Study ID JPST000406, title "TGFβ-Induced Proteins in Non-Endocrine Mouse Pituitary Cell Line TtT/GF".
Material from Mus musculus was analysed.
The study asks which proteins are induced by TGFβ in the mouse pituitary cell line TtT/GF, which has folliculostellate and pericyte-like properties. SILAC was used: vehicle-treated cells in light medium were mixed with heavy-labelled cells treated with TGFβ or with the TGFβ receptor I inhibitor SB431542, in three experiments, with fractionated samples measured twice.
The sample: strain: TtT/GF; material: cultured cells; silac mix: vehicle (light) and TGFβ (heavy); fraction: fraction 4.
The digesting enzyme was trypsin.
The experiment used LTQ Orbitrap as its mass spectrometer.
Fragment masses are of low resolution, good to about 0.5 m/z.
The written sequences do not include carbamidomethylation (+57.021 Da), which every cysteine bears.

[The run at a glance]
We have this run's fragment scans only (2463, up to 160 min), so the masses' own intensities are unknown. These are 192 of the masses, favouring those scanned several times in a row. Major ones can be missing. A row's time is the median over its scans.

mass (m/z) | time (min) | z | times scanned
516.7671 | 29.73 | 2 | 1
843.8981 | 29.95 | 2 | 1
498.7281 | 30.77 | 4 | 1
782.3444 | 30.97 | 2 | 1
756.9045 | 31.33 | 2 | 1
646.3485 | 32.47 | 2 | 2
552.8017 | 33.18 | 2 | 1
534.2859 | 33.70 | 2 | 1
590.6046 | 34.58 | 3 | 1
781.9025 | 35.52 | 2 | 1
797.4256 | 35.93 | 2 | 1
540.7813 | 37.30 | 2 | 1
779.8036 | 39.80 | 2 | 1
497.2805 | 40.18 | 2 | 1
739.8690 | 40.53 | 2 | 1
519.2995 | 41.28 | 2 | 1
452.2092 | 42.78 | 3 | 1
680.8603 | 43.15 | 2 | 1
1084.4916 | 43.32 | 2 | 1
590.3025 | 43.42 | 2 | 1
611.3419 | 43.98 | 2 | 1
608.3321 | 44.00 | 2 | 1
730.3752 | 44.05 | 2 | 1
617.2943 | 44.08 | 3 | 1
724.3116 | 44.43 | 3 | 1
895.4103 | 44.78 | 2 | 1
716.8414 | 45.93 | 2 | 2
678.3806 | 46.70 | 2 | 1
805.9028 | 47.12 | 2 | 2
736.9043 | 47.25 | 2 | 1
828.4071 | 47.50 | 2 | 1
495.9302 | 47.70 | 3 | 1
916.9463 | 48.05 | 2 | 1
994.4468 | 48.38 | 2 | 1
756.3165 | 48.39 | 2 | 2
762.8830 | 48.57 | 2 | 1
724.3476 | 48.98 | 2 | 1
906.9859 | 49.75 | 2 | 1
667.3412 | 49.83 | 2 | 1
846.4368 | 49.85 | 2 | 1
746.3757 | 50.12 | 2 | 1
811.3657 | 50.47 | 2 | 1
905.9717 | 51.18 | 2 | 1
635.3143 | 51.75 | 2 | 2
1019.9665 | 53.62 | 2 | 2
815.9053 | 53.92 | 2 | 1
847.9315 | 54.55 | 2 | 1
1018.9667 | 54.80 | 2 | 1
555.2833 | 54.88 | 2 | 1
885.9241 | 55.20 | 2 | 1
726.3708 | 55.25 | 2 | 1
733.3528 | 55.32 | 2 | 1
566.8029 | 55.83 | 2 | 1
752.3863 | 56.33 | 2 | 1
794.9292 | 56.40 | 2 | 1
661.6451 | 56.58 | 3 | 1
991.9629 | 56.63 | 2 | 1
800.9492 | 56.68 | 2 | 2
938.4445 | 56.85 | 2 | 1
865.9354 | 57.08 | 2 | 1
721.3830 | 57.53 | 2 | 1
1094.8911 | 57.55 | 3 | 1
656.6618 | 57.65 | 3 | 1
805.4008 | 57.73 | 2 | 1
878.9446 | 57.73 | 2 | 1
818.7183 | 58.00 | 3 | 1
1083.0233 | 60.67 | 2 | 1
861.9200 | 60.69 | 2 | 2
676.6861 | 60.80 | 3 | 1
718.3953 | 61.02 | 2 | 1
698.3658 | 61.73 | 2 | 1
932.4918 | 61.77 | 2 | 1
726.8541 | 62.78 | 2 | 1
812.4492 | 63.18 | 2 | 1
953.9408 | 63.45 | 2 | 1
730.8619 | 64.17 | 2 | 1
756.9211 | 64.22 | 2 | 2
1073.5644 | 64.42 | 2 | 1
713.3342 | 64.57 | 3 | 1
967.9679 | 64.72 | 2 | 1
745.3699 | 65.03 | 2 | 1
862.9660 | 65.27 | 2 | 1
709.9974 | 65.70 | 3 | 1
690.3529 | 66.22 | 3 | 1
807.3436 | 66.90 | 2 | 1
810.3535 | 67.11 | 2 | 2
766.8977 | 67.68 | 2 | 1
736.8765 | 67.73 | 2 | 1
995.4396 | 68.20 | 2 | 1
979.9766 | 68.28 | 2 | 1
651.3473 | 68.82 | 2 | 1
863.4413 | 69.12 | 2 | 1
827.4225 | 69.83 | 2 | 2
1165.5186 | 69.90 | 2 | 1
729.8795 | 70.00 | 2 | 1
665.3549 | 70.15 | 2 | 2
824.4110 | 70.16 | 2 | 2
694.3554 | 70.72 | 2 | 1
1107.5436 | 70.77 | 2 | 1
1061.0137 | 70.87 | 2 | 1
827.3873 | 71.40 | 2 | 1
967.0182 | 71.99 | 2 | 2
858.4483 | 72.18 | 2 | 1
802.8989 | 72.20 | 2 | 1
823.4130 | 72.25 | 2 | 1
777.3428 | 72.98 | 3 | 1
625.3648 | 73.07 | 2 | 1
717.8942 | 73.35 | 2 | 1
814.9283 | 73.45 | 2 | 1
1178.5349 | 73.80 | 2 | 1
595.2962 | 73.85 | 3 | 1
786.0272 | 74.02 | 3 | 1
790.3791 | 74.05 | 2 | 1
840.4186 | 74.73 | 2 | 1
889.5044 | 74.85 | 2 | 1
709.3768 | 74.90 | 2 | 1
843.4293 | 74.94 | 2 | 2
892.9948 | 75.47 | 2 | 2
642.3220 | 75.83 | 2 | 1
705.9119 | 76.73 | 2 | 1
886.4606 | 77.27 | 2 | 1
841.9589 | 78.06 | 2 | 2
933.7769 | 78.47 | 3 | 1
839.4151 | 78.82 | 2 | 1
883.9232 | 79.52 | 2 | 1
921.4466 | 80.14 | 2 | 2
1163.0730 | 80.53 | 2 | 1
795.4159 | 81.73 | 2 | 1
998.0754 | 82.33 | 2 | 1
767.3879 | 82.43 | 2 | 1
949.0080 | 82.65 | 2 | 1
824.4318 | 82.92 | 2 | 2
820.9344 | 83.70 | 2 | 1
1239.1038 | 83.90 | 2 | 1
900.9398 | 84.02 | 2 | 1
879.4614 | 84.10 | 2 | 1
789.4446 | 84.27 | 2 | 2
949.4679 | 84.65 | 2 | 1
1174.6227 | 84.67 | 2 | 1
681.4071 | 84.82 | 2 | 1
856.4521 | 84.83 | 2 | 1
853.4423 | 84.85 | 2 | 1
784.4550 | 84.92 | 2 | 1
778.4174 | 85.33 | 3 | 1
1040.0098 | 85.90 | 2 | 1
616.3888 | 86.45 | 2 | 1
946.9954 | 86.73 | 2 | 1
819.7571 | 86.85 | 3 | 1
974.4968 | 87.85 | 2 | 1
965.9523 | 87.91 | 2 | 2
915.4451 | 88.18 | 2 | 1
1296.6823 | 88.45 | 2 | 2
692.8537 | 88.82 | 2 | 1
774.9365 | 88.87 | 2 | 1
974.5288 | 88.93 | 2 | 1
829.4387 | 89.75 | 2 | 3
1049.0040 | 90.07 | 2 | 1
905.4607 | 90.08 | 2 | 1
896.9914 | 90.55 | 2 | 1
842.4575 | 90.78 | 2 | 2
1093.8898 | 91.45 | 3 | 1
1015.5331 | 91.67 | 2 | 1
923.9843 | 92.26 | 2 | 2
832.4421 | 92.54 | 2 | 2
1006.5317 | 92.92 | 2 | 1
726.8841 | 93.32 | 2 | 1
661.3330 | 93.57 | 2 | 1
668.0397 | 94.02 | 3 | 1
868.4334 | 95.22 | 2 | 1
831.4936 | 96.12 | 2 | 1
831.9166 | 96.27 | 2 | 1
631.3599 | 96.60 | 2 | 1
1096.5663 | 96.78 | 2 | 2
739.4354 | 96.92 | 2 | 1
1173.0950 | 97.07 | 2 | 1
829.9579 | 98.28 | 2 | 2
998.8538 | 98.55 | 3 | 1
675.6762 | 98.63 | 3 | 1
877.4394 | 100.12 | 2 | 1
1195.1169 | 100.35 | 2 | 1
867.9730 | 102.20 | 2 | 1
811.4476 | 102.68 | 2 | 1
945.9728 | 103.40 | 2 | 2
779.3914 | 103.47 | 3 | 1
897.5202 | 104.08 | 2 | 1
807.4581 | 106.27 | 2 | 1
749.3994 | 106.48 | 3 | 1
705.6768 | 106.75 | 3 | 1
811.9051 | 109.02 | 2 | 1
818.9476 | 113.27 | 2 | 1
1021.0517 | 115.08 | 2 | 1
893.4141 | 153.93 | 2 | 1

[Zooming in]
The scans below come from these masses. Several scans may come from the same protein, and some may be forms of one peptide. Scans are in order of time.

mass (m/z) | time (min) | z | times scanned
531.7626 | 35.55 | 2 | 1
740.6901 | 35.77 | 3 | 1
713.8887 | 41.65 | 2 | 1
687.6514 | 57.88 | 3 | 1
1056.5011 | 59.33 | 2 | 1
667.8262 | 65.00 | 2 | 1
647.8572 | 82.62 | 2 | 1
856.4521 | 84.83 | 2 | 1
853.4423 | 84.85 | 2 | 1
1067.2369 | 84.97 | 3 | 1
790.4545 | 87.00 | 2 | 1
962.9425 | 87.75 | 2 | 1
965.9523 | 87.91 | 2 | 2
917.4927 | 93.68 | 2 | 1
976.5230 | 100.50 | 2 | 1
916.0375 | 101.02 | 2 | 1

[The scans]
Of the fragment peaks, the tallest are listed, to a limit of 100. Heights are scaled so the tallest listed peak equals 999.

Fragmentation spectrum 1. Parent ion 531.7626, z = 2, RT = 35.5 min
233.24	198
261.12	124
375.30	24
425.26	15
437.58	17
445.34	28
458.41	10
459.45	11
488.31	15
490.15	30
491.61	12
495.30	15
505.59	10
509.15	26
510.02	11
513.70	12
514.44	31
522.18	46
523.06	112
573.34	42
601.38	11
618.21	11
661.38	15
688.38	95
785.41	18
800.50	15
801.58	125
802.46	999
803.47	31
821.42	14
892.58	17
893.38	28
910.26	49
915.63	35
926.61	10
Labelled peaks:
445.34  y3 +YEK(+6)
573.34  y4 +Q
688.38  y5 +D
802.46  y6 +N
915.63  y7 +I
261.12  b2 +FI
375.30  b3 +N
490.15  b4 +D
910.26  b7 +QYE
893.38  b7-NH3
233.24  a2
523.06  parent-H2O++
803.47  y6 iso1
ID: FINDQYEK(+6)
Match confidence: secure, 99%

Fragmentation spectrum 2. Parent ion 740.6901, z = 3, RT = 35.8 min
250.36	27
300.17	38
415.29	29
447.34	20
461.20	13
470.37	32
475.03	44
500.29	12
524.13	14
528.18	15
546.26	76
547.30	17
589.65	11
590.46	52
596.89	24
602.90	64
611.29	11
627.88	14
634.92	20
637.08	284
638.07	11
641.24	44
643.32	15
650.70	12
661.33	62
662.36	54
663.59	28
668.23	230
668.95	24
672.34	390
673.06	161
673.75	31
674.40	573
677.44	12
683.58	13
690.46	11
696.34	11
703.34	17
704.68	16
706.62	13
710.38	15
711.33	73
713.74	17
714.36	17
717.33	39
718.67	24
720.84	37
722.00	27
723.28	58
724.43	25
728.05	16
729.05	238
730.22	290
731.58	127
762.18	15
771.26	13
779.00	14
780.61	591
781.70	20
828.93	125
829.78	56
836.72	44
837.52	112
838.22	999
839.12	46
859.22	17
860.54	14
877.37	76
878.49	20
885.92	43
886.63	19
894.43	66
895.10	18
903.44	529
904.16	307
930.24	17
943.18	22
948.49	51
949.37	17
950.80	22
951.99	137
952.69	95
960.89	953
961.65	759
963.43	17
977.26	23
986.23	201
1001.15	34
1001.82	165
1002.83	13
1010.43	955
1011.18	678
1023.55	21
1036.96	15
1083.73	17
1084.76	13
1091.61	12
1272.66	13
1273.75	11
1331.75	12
Labelled peaks:
250.36  y2 +PK(+6)
590.46  y6
672.34  y13++
730.22  y14++ +D
780.61  y15++ +T
838.22  y16++ +D
903.44  y17++ +M
960.89  y18++ +D
1010.43  y19++ +V
674.40  y19+++
300.17  b3 +AEV
415.29  b4 +D
546.26  b5 +M
661.33  b6 +D
877.37  b8 +TD
986.23  b19++
828.93  y16-H2O++
951.99  y18-H2O++
668.23  y19-H2O+++
637.08  y12++ or b12++
1001.82  y19-H2O++ or y19-NH3++
547.30  b5 iso1
878.49  b8 iso1
ID: AEVDMDTDAPQVSHK(+6)PGGEPK(+6)
Match confidence: secure, 99%

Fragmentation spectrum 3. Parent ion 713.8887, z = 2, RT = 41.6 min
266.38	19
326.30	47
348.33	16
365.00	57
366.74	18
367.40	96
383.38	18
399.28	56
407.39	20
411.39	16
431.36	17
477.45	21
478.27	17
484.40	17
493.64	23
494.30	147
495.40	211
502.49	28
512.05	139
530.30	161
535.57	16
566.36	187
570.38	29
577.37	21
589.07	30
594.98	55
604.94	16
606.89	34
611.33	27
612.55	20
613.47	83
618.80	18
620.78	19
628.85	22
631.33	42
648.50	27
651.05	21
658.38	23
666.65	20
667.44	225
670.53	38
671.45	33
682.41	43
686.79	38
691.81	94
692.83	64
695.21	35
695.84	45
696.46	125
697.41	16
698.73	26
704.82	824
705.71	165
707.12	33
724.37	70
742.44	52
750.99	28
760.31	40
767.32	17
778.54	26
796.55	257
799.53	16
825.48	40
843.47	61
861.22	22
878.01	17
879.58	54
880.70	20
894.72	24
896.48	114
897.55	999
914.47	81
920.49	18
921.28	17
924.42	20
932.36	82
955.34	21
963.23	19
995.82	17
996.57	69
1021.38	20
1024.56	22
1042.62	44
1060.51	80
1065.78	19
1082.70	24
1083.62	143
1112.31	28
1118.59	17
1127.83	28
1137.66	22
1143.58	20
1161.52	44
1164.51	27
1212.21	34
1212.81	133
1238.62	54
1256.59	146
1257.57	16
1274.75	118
Labelled peaks:
367.40  y3 +TIK(+6)
495.40  y4 +Q
566.36  y5 +A
667.44  y6 +T
796.55  y7 +E
897.55  y8 +T
996.57  y9 +V
1083.62  y10 +S
1212.81  y11 +E
606.89  y11++
530.30  b5
631.33  b6 +T
760.31  b7 +E
932.36  b9 +TA
1060.51  b10 +Q
1161.52  b11 +T
1274.75  b12 +I
778.54  y7-H2O
879.58  y8-H2O
613.47  b6-H2O
742.44  b7-H2O
843.47  b8-H2O
914.47  b9-H2O
1042.62  b10-H2O
1143.58  b11-H2O
1256.59  b12-H2O
704.82  parent-H2O++
880.70  y8-H2O iso1
ID: ITESVTETAQTIK(+6)
Match confidence: secure, 99%

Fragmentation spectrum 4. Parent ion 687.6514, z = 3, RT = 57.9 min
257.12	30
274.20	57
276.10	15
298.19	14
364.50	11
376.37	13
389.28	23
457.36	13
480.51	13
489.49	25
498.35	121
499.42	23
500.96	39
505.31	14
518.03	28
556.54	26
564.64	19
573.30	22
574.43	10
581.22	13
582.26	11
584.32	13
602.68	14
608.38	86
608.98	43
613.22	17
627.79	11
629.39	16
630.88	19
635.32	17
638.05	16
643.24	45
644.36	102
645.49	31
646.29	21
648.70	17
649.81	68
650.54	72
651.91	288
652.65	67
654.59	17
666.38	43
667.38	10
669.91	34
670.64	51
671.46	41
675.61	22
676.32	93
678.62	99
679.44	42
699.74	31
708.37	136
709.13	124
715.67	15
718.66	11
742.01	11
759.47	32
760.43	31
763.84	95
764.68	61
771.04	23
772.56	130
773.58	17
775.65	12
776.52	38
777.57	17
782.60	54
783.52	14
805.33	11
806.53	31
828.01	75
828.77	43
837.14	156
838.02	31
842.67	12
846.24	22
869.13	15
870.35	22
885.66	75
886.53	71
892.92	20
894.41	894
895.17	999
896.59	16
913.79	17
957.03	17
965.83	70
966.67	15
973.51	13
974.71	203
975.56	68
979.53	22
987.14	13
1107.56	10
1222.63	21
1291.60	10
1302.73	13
Labelled peaks:
498.35  y4
776.52  y6 +YD
500.96  y8++ +SH
608.38  y10++ +SQ
651.91  y11++ +S
708.37  y12++ +L
772.56  y13++ +Q
837.14  y14++ +E
894.41  y15++ +D
974.71  y16++ +C
274.20  b2 +LC
389.28  b3 +D
846.24  b7
782.60  b13++
644.36  y16-H2O+++ or y16-NH3+++
763.84  y13-NH3++ or y13-H2O++
499.42  y4 iso1
777.57  y6 iso1
ID: LCDEQLSSQSHYDFGLR(+6)
Match confidence: secure, 99%

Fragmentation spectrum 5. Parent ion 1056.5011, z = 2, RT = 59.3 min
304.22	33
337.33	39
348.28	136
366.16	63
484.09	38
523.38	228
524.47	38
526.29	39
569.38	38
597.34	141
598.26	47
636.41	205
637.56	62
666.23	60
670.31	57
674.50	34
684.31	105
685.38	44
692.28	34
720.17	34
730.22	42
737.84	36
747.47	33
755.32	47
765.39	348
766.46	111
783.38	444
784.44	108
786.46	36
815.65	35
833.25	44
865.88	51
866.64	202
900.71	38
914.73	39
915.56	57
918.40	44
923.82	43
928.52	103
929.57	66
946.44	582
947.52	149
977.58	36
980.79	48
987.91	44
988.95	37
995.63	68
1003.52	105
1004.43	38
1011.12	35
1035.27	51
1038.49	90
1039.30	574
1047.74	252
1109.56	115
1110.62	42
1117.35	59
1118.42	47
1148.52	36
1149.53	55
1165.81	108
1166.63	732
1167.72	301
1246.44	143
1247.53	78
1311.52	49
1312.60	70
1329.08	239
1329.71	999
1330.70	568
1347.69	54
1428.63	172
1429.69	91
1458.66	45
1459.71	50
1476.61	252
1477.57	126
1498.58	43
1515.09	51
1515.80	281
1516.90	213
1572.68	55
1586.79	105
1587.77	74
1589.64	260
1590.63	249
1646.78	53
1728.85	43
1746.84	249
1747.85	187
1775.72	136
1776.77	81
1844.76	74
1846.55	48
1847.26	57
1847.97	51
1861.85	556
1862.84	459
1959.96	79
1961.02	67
Labelled peaks:
337.33  y3 +ALK(+6)
523.38  y5 +GE
636.41  y6 +I
866.64  y8 +TE
995.63  y9 +E
1109.56  y10 +N
1166.63  y11 +G
1329.71  y12 +Y
1428.63  y13 +V
1515.80  y14 +S
1586.79  y15 +A
1746.84  y16 +C
1861.85  y17 +D
366.16  b3 +HID
526.29  b4 +C
597.34  b5 +A
684.31  b6 +S
783.38  b7 +V
946.44  b8 +Y
1003.52  b9 +G
1117.35  b10 +N
1246.44  b11 +E
1347.69  b12 +T
1476.61  b13 +E
1589.64  b14 +I
1646.78  b15 +G
1775.72  b16 +E
1959.96  b18 +AL
747.47  y7-H2O
977.58  y9-H2O
1148.52  y11-H2O
1149.53  y11-NH3
1312.60  y12-NH3
1728.85  y16-H2O
1844.76  y17-NH3
348.28  b3-H2O
666.23  b6-H2O
928.52  b8-H2O
1458.66  b13-H2O
1459.71  b13-NH3
1572.68  b14-NH3
569.38  a5
755.32  a7
918.40  a8
765.39  y7 or b7-H2O
1047.74  parent-H2O++
524.47  y5 iso1
598.26  b5 iso1
637.56  y6 iso1
685.38  b6 iso1
784.44  b7 iso1
929.57  b8-H2O iso1
947.52  b8 iso1
1004.43  b9 iso1
1110.62  y10 iso1
1118.42  b10 iso1
1167.72  y11 iso1
1247.53  b11 iso1
1330.70  y12 iso1
1429.69  y13 iso1
1477.57  b13 iso1
1516.90  y14 iso1
1587.77  y15 iso1
1590.63  b14 iso1
1747.85  y16 iso1
1776.77  b16 iso1
1862.84  y17 iso1
1961.02  b18 iso1
ID: HIDCASVYGNETEIGEALK(+6)
Match confidence: secure, 99%

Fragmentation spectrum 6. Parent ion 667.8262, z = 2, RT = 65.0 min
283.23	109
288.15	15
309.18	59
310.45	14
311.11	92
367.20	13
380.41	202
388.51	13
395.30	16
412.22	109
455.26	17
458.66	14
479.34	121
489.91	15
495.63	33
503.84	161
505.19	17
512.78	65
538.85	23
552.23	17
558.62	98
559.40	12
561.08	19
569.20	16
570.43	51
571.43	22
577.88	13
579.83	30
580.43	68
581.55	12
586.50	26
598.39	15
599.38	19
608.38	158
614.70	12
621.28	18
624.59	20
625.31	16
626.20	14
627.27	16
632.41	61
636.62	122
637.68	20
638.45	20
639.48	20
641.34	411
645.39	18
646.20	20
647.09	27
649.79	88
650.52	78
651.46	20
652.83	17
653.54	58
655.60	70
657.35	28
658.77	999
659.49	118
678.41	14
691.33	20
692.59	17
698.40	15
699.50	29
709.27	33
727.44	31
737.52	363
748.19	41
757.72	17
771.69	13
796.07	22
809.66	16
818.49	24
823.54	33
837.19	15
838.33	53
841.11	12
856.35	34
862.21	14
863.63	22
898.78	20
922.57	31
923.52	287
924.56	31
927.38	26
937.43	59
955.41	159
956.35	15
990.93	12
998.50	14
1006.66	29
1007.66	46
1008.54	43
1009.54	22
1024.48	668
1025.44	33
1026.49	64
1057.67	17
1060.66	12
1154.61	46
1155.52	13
Labelled peaks:
309.18  y2 +QR(+6)
380.41  y3 +A
479.34  y4 +V
608.38  y5 +E
737.52  y6 +E
923.52  y7 +W
1024.48  y8 +T
512.78  y8++
586.50  y9++ +F
311.11  b2 +YF
412.22  b3 +T
727.44  b5 +WE
856.35  b6 +E
955.41  b7 +V
1026.49  b8 +A
503.84  y8-H2O++
580.43  b4-H2O
709.27  b5-H2O
838.33  b6-H2O
937.43  b7-H2O
283.23  a2
658.77  parent-H2O++
581.55  b4-H2O iso1
924.56  y7 iso1
956.35  b7 iso1
1025.44  y8 iso1
ID: YFTWEEVAQR(+6)
Match confidence: secure, 99%

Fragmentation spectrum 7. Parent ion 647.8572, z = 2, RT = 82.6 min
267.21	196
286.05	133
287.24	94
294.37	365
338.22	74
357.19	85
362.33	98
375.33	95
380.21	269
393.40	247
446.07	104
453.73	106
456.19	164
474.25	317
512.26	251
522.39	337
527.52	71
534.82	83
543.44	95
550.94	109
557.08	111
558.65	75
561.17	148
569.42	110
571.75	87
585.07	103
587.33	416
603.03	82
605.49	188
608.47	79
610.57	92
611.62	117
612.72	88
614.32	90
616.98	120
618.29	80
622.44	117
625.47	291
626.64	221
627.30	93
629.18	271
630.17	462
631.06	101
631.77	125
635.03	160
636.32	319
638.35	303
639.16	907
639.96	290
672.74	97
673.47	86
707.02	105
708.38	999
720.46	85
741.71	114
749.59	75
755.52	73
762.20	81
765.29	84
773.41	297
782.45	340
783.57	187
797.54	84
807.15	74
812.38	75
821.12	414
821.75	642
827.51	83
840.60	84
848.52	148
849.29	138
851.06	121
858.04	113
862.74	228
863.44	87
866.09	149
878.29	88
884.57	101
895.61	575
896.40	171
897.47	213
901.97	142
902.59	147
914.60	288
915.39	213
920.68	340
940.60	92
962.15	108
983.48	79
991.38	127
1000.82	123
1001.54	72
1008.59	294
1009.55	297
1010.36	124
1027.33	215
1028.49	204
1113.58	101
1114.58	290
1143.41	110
Labelled peaks:
294.37  y2 +LR(+6)
393.40  y3 +V
522.39  y4 +E
708.38  y5 +W
821.75  y6 +I
920.68  y7 +V
474.25  b5
587.33  b6 +I
773.41  b7 +W
1001.54  b9 +EV
1114.58  b10 +L
286.05  b3-H2O
357.19  b4-H2O
456.19  b5-H2O
569.42  b6-H2O
755.52  b7-H2O
983.48  b9-H2O
375.33  y3-H2O or b4
902.59  b8 or y7-H2O
639.16  parent-H2O++
ID: SSEAVIWEVLR(+6)
Match confidence: secure, 99%

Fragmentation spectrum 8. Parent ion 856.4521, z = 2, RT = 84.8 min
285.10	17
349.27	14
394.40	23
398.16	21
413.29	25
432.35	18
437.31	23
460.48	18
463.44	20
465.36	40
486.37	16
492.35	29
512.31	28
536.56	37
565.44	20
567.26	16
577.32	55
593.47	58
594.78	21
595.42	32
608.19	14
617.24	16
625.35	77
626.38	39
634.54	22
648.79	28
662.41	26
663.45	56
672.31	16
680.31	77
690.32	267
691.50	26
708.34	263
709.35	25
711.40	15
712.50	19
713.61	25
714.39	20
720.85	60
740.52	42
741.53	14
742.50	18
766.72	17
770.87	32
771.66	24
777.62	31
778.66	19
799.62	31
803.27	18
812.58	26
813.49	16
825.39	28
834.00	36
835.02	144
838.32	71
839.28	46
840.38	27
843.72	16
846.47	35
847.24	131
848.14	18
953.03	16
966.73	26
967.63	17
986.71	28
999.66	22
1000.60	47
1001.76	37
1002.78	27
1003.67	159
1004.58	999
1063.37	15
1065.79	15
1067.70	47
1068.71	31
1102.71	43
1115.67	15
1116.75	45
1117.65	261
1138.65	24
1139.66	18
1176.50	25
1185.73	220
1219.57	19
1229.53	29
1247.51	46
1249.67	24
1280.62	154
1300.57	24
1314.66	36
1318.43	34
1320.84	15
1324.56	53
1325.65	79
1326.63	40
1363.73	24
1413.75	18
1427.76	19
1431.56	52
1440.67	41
Labelled peaks:
465.36  y4
1004.58  y9
1117.65  y10 +L
1280.62  y11 +Y
1440.67  y12 +C
720.85  y12++
708.34  b6
1176.50  b10
1247.51  b11 +A
577.32  b5-H2O
690.32  b6-H2O
1229.53  b11-H2O
1300.57  b12-H2O
680.31  a6
847.24  parent-H2O++
691.50  b6-H2O iso1
709.35  b6 iso1
ID: TGLCYLPEELAALQK(+6)
Match confidence: secure, 99%

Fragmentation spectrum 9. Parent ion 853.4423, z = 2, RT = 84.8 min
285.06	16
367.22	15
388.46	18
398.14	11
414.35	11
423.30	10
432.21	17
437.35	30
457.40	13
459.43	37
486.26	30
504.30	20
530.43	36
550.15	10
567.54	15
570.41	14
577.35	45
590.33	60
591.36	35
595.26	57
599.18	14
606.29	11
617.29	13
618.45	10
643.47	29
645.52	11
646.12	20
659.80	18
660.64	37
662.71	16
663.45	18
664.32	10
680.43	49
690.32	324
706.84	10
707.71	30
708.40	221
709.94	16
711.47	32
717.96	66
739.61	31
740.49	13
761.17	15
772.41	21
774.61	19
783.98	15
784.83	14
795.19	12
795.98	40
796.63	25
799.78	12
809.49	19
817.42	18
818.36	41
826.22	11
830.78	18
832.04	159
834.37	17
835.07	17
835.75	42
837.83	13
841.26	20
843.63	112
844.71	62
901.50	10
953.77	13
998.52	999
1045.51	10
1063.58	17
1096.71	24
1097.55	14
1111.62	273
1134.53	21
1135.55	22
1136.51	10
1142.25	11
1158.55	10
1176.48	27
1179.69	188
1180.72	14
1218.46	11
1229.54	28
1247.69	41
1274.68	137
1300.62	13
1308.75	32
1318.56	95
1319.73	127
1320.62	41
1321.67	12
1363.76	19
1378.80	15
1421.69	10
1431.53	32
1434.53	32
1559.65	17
Relative to scan 8, the neutral mass is about 6.02 Da lighter. Shared peaks include scan 8's b6, b10 and b11. Shifted by that mass, divided by the ion's charge: scan 8's y4 to 459.43, y9 to 998.52, y10 to 1111.62, y11 to 1274.68, y12++ to 717.96.
Labelled peaks:
459.43  y4
530.43  y5 +A
643.47  y6 +L
772.41  y7 +E
998.52  y9 +PE
1111.62  y10 +L
1274.68  y11 +Y
717.96  y12++ +C
595.26  b5
708.40  b6 +L
1176.48  b10
1247.69  b11 +A
1318.56  b12 +A
1431.53  b13 +L
577.35  b5-H2O
690.32  b6-H2O
1229.54  b11-H2O
680.43  a6
ID: TGLCYLPEELAALQK
Match confidence: secure, 99%

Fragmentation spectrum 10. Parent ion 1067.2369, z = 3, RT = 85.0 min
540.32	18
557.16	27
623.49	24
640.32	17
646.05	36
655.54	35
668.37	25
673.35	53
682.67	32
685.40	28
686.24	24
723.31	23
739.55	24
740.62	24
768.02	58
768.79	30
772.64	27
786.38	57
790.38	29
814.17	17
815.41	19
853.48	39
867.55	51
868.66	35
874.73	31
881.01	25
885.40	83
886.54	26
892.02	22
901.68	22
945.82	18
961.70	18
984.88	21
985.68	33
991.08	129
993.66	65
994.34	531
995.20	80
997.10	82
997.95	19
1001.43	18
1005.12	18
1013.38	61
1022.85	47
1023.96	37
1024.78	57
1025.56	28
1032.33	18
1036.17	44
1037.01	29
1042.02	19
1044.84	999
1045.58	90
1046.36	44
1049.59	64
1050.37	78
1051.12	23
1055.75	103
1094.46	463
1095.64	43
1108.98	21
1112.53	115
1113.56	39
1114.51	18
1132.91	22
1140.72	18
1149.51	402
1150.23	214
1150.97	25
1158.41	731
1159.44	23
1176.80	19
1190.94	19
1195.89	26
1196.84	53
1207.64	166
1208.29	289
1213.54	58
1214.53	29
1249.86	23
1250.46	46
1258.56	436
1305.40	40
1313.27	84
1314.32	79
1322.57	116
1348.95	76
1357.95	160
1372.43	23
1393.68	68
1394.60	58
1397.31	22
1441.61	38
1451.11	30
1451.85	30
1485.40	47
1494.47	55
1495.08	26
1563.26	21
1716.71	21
Labelled peaks:
853.48  y7
881.01  y15++
994.34  y17++ +PE
1044.84  y18++ +T
1158.41  y20++ +QV
1207.64  y21++ +V
1258.56  y22++ +T
1322.57  y23++ +Q
1357.95  y24++ +A
1494.47  y27++ +SGE
557.16  b6
685.40  b7 +Q
786.38  b8 +T
885.40  b9 +V
1013.38  b10 +Q
1112.53  b11 +V
1313.27  y23-H2O++
1094.46  y19++ or b11-H2O
886.54  b9 iso1
1113.56  b11 iso1
ID: IVSGEAQTVQVTPENLQDFVGK(+6)PVFTVER(+6)
Match confidence: secure, 99%

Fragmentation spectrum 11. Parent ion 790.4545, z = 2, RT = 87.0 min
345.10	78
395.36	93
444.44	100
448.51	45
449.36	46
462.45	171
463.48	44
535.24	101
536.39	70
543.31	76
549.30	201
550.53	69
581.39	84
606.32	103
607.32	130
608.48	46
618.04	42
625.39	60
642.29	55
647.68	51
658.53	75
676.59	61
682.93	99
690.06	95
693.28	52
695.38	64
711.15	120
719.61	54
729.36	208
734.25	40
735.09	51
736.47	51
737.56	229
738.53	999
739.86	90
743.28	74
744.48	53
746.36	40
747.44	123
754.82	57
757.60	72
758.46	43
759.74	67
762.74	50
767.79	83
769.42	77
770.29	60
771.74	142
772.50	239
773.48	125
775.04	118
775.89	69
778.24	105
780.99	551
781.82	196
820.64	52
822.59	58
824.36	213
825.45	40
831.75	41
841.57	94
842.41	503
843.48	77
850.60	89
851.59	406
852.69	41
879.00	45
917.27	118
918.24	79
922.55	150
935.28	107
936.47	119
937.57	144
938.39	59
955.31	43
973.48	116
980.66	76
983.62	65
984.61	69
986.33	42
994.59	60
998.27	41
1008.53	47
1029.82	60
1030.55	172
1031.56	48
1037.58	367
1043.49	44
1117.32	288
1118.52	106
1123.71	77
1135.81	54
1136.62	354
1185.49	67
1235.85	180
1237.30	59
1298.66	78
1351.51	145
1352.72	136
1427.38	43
Labelled peaks:
395.36  y3 +LEK(+6)
738.53  y6 +PVF
851.59  y7 +I
922.55  y8 +A
1037.58  y9 +D
1136.62  y10 +V
1235.85  y11 +V
345.10  b4
543.31  b6 +VV
729.36  b8 +DA
842.41  b9 +I
1298.66  b13
824.36  b9-H2O
780.99  parent-H2O++
825.45  b9-H2O iso1
843.48  b9 iso1
852.69  y7 iso1
ID: SSAVVVDAIPVFLEK(+6)
Match confidence: secure, 99%

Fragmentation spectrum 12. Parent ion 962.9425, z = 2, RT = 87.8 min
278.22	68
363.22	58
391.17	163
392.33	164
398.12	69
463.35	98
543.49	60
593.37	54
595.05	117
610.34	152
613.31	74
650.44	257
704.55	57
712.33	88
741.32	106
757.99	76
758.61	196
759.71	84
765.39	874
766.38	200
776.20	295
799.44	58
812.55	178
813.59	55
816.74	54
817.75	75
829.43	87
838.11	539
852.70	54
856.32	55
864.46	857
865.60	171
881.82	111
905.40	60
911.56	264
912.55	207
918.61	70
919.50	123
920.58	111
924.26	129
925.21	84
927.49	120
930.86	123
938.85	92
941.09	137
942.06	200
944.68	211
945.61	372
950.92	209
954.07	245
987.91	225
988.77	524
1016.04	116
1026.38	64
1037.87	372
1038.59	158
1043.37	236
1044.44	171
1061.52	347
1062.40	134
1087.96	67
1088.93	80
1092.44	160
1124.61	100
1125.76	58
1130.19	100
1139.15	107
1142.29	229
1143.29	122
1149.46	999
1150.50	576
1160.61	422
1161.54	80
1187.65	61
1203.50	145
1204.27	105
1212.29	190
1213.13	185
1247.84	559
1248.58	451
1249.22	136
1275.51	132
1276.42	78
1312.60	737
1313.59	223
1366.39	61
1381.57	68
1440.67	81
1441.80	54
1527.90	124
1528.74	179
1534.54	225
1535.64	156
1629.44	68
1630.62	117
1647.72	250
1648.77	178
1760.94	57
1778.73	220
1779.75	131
Labelled peaks:
278.22  y2 +MK
391.17  y3 +I
650.44  y5 +CV
765.39  y6 +D
864.46  y7 +V
1092.44  y9 +EV
1149.46  y10 +G
1312.60  y11 +Y
1440.67  y12 +Q
1527.90  y13 +S
838.11  y14++ +F
919.50  y15++ +Y
398.12  b3 +SYF
613.31  b5 +SQ
776.20  b6 +Y
1061.52  b9 +GEV
1160.61  b10 +V
1275.51  b11 +D
1534.54  b13 +CV
1647.72  b14 +I
1778.73  b15 +M
1043.37  b9-H2O
1630.62  b14-NH3
1760.94  b15-H2O
954.07  parent-H2O++
766.38  y6 iso1
865.60  y7 iso1
1062.40  b9 iso1
1150.50  y10 iso1
1161.54  b10 iso1
1276.42  b11 iso1
1313.59  y11 iso1
1441.80  y12 iso1
1535.64  b13 iso1
1648.77  b14 iso1
1779.75  b15 iso1
ID: SYFSQYGEVVDCVIMK
Match confidence: secure, 99%

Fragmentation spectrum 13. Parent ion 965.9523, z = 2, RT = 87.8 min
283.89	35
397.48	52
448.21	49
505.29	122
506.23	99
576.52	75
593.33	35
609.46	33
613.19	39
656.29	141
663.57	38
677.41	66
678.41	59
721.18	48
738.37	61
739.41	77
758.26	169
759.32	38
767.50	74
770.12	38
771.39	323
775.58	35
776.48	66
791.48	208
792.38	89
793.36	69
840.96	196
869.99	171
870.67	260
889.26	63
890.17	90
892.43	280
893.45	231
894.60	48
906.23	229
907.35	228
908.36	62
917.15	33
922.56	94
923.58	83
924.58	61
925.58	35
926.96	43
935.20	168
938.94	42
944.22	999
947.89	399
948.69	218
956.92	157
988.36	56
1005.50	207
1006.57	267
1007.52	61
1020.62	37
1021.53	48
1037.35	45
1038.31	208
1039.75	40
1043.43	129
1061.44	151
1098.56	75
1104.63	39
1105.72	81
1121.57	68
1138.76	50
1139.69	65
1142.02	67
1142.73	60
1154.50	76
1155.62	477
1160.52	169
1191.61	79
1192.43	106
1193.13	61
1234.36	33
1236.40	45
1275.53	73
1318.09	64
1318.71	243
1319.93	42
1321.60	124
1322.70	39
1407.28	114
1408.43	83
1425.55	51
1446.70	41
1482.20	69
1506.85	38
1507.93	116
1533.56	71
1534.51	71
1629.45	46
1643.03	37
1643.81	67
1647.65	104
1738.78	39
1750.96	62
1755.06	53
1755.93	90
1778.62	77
Against scan 12, this peptide measures about 6.02 Da heavier. The peaks in common include scan 12's b5, b9, b10, b11 and b14. Shifted by that mass: scan 12's y5 to 656.29, y6 to 771.39, y9 to 1098.56, y10 to 1155.62, y11 to 1318.71.
Labelled peaks:
656.29  y5
771.39  y6 +D
1098.56  y9 +EVV
1155.62  y10 +G
1318.71  y11 +Y
1446.70  y12 +Q
767.50  y13++ +S
840.96  y14++ +F
922.56  y15++ +Y
613.19  b5
1061.44  b9
1160.52  b10 +V
1275.53  b11 +D
1647.65  b14 +CVI
758.26  b6-H2O
1043.43  b9-H2O
956.92  parent-H2O++
ID: SYFSQYGEVVDCVIMK(+6)
Match confidence: secure, 99%

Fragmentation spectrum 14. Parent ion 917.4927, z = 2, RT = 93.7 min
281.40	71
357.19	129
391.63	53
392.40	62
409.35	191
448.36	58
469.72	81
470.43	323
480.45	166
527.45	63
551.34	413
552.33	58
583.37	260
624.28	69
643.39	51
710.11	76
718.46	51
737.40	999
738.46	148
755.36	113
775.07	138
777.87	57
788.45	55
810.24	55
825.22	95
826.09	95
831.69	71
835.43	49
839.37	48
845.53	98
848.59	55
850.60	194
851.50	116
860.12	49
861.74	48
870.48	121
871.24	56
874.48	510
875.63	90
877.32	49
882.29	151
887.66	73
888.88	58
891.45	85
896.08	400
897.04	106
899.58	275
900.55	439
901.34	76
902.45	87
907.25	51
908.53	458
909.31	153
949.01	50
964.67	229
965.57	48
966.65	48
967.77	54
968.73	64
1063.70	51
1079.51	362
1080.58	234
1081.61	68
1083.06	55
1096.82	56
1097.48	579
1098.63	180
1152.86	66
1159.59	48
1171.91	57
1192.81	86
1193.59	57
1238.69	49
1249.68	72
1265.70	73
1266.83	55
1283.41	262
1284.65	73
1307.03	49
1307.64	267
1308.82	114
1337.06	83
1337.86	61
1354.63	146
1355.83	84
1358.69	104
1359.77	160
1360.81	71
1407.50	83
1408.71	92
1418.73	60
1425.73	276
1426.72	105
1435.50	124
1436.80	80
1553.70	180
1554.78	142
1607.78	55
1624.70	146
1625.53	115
Labelled peaks:
409.35  y4
480.45  y5 +A
551.34  y6 +A
737.40  y7 +W
850.60  y8 +I
964.67  y9 +N
1079.51  y10 +D
1192.81  y11 +L
1307.64  y12 +D
1435.50  y13 +Q
718.46  y13++
775.07  y14++ +L
882.29  y16++ +LT
527.45  b5
755.36  b7 +DL
870.48  b8 +D
1097.48  b10 +NI
1283.41  b11 +W
1354.63  b12 +A
1425.73  b13 +A
1553.70  b14 +Q
1624.70  b15 +A
1418.73  y13-NH3
624.28  b6-H2O
966.65  b9-H2O
1265.70  b11-H2O
1408.71  b13-NH3
1607.78  b15-NH3
908.53  parent-H2O++
552.33  y6 iso1
851.50  y8 iso1
965.57  y9 iso1
1098.63  b10 iso1
1266.83  b11-H2O iso1
1308.82  y12 iso1
1355.83  b12 iso1
1426.72  b13 iso1
1554.78  b14 iso1
1625.53  b15 iso1
ID: ALTLQDLDNIWAAQAGK(+6)
Match confidence: secure, 99%

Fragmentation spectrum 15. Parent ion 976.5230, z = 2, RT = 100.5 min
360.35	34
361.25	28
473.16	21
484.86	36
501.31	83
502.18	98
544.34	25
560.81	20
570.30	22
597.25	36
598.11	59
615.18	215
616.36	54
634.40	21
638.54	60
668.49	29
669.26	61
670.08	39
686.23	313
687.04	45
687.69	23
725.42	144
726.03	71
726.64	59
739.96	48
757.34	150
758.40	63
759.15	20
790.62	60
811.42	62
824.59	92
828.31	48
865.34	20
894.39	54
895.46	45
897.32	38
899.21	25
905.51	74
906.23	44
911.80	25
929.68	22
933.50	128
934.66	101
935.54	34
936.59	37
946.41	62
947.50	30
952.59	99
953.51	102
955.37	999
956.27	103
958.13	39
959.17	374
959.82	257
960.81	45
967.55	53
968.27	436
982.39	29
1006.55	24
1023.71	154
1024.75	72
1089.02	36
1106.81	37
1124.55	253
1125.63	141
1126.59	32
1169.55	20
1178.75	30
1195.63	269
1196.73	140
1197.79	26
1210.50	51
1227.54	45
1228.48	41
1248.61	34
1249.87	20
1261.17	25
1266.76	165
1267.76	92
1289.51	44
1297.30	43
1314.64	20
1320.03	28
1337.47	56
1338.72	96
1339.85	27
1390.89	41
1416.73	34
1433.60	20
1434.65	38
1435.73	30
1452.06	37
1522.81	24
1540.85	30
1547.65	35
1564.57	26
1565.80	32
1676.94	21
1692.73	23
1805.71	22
Labelled peaks: no ion series assigned
ID: not identified

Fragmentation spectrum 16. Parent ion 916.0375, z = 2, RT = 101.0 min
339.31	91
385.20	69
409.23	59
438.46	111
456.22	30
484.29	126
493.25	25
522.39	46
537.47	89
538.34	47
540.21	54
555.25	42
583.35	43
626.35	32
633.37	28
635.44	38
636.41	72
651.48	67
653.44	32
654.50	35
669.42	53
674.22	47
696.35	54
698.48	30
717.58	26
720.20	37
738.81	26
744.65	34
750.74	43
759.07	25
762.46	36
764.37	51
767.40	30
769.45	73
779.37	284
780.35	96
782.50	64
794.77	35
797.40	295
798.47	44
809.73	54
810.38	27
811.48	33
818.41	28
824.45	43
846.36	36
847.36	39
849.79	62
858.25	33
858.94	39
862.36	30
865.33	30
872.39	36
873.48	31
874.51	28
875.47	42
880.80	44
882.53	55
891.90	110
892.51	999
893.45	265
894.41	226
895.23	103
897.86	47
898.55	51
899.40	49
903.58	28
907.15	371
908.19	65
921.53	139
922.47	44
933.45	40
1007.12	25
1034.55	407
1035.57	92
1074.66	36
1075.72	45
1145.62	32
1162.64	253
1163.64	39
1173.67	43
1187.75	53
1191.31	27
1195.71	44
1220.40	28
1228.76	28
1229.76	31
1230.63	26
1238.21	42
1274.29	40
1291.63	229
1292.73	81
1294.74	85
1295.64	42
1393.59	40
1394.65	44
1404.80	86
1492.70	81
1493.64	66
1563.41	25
Labelled peaks:
339.31  y3 +ADK(+6)
438.46  y4 +V
537.47  y5 +V
636.41  y6 +V
767.40  y7 +M
824.45  y8 +G
921.53  y9 +P
1034.55  y10 +I
1162.64  y11 +Q
1291.63  y12 +E
1404.80  y13 +L
669.42  b6
797.40  b7 +Q
1195.71  b11
1294.74  b12 +V
1492.70  b14 +VV
903.58  y9-H2O
1145.62  y11-NH3
409.23  b4-H2O
522.39  b5-H2O
651.48  b6-H2O
779.37  b7-H2O
892.51  b8-H2O
769.45  a7
907.15  parent-H2O++
798.47  b7 iso1
893.45  b8-H2O iso1
922.47  y9 iso1
1035.57  y10 iso1
1163.64  y11 iso1
1292.73  y12 iso1
1295.64  b12 iso1
1493.64  b14 iso1
ID: VLTILEQIPGMVVVADK(+6)
Match confidence: secure, 99%

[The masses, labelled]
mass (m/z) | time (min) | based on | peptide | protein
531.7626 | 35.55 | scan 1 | FINDQYEK(+6) | Septin9
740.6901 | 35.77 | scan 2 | AEVDMDTDAPQVSHK(+6)PGGEPK(+6) | Dync1h1
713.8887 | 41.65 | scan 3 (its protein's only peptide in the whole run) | ITESVTETAQTIK(+6) | Syap1 (rests on one peptide)
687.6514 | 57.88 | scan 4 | LCDEQLSSQSHYDFGLR(+6) | Dync1h1
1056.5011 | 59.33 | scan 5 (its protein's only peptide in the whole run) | HIDCASVYGNETEIGEALK(+6) | Akr1a1 (rests on one peptide)
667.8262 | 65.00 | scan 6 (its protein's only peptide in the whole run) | YFTWEEVAQR(+6) | Fads1 (rests on one peptide)
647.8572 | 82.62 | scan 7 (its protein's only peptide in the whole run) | SSEAVIWEVLR(+6) | Maged2 (rests on one peptide)
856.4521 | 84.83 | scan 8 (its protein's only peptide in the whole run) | TGLCYLPEELAALQK(+6) | Flii (rests on one peptide)
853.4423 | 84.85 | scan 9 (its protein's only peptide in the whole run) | TGLCYLPEELAALQK | Flii (rests on one peptide)
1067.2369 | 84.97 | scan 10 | IVSGEAQTVQVTPENLQDFVGK(+6)PVFTVER(+6) | Lonp1
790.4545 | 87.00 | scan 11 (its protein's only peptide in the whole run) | SSAVVVDAIPVFLEK(+6) | Trip12 (rests on one peptide)
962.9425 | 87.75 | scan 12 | SYFSQYGEVVDCVIMK | Dazap1
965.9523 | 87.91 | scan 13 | SYFSQYGEVVDCVIMK(+6) | Dazap1
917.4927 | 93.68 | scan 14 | ALTLQDLDNIWAAQAGK(+6) | Usp9x
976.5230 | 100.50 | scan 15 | no label | -
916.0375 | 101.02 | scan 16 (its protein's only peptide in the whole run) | VLTILEQIPGMVVVADK(+6) | Plbd2 (rests on one peptide)

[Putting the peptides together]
- Scans 2 and 4: 2 peptides of Cytoplasmic dynein 1 heavy chain 1 (Dync1h1, Q9JHU4). These scans cover residues 932-952 and 2073-2089 of its 4644 residues.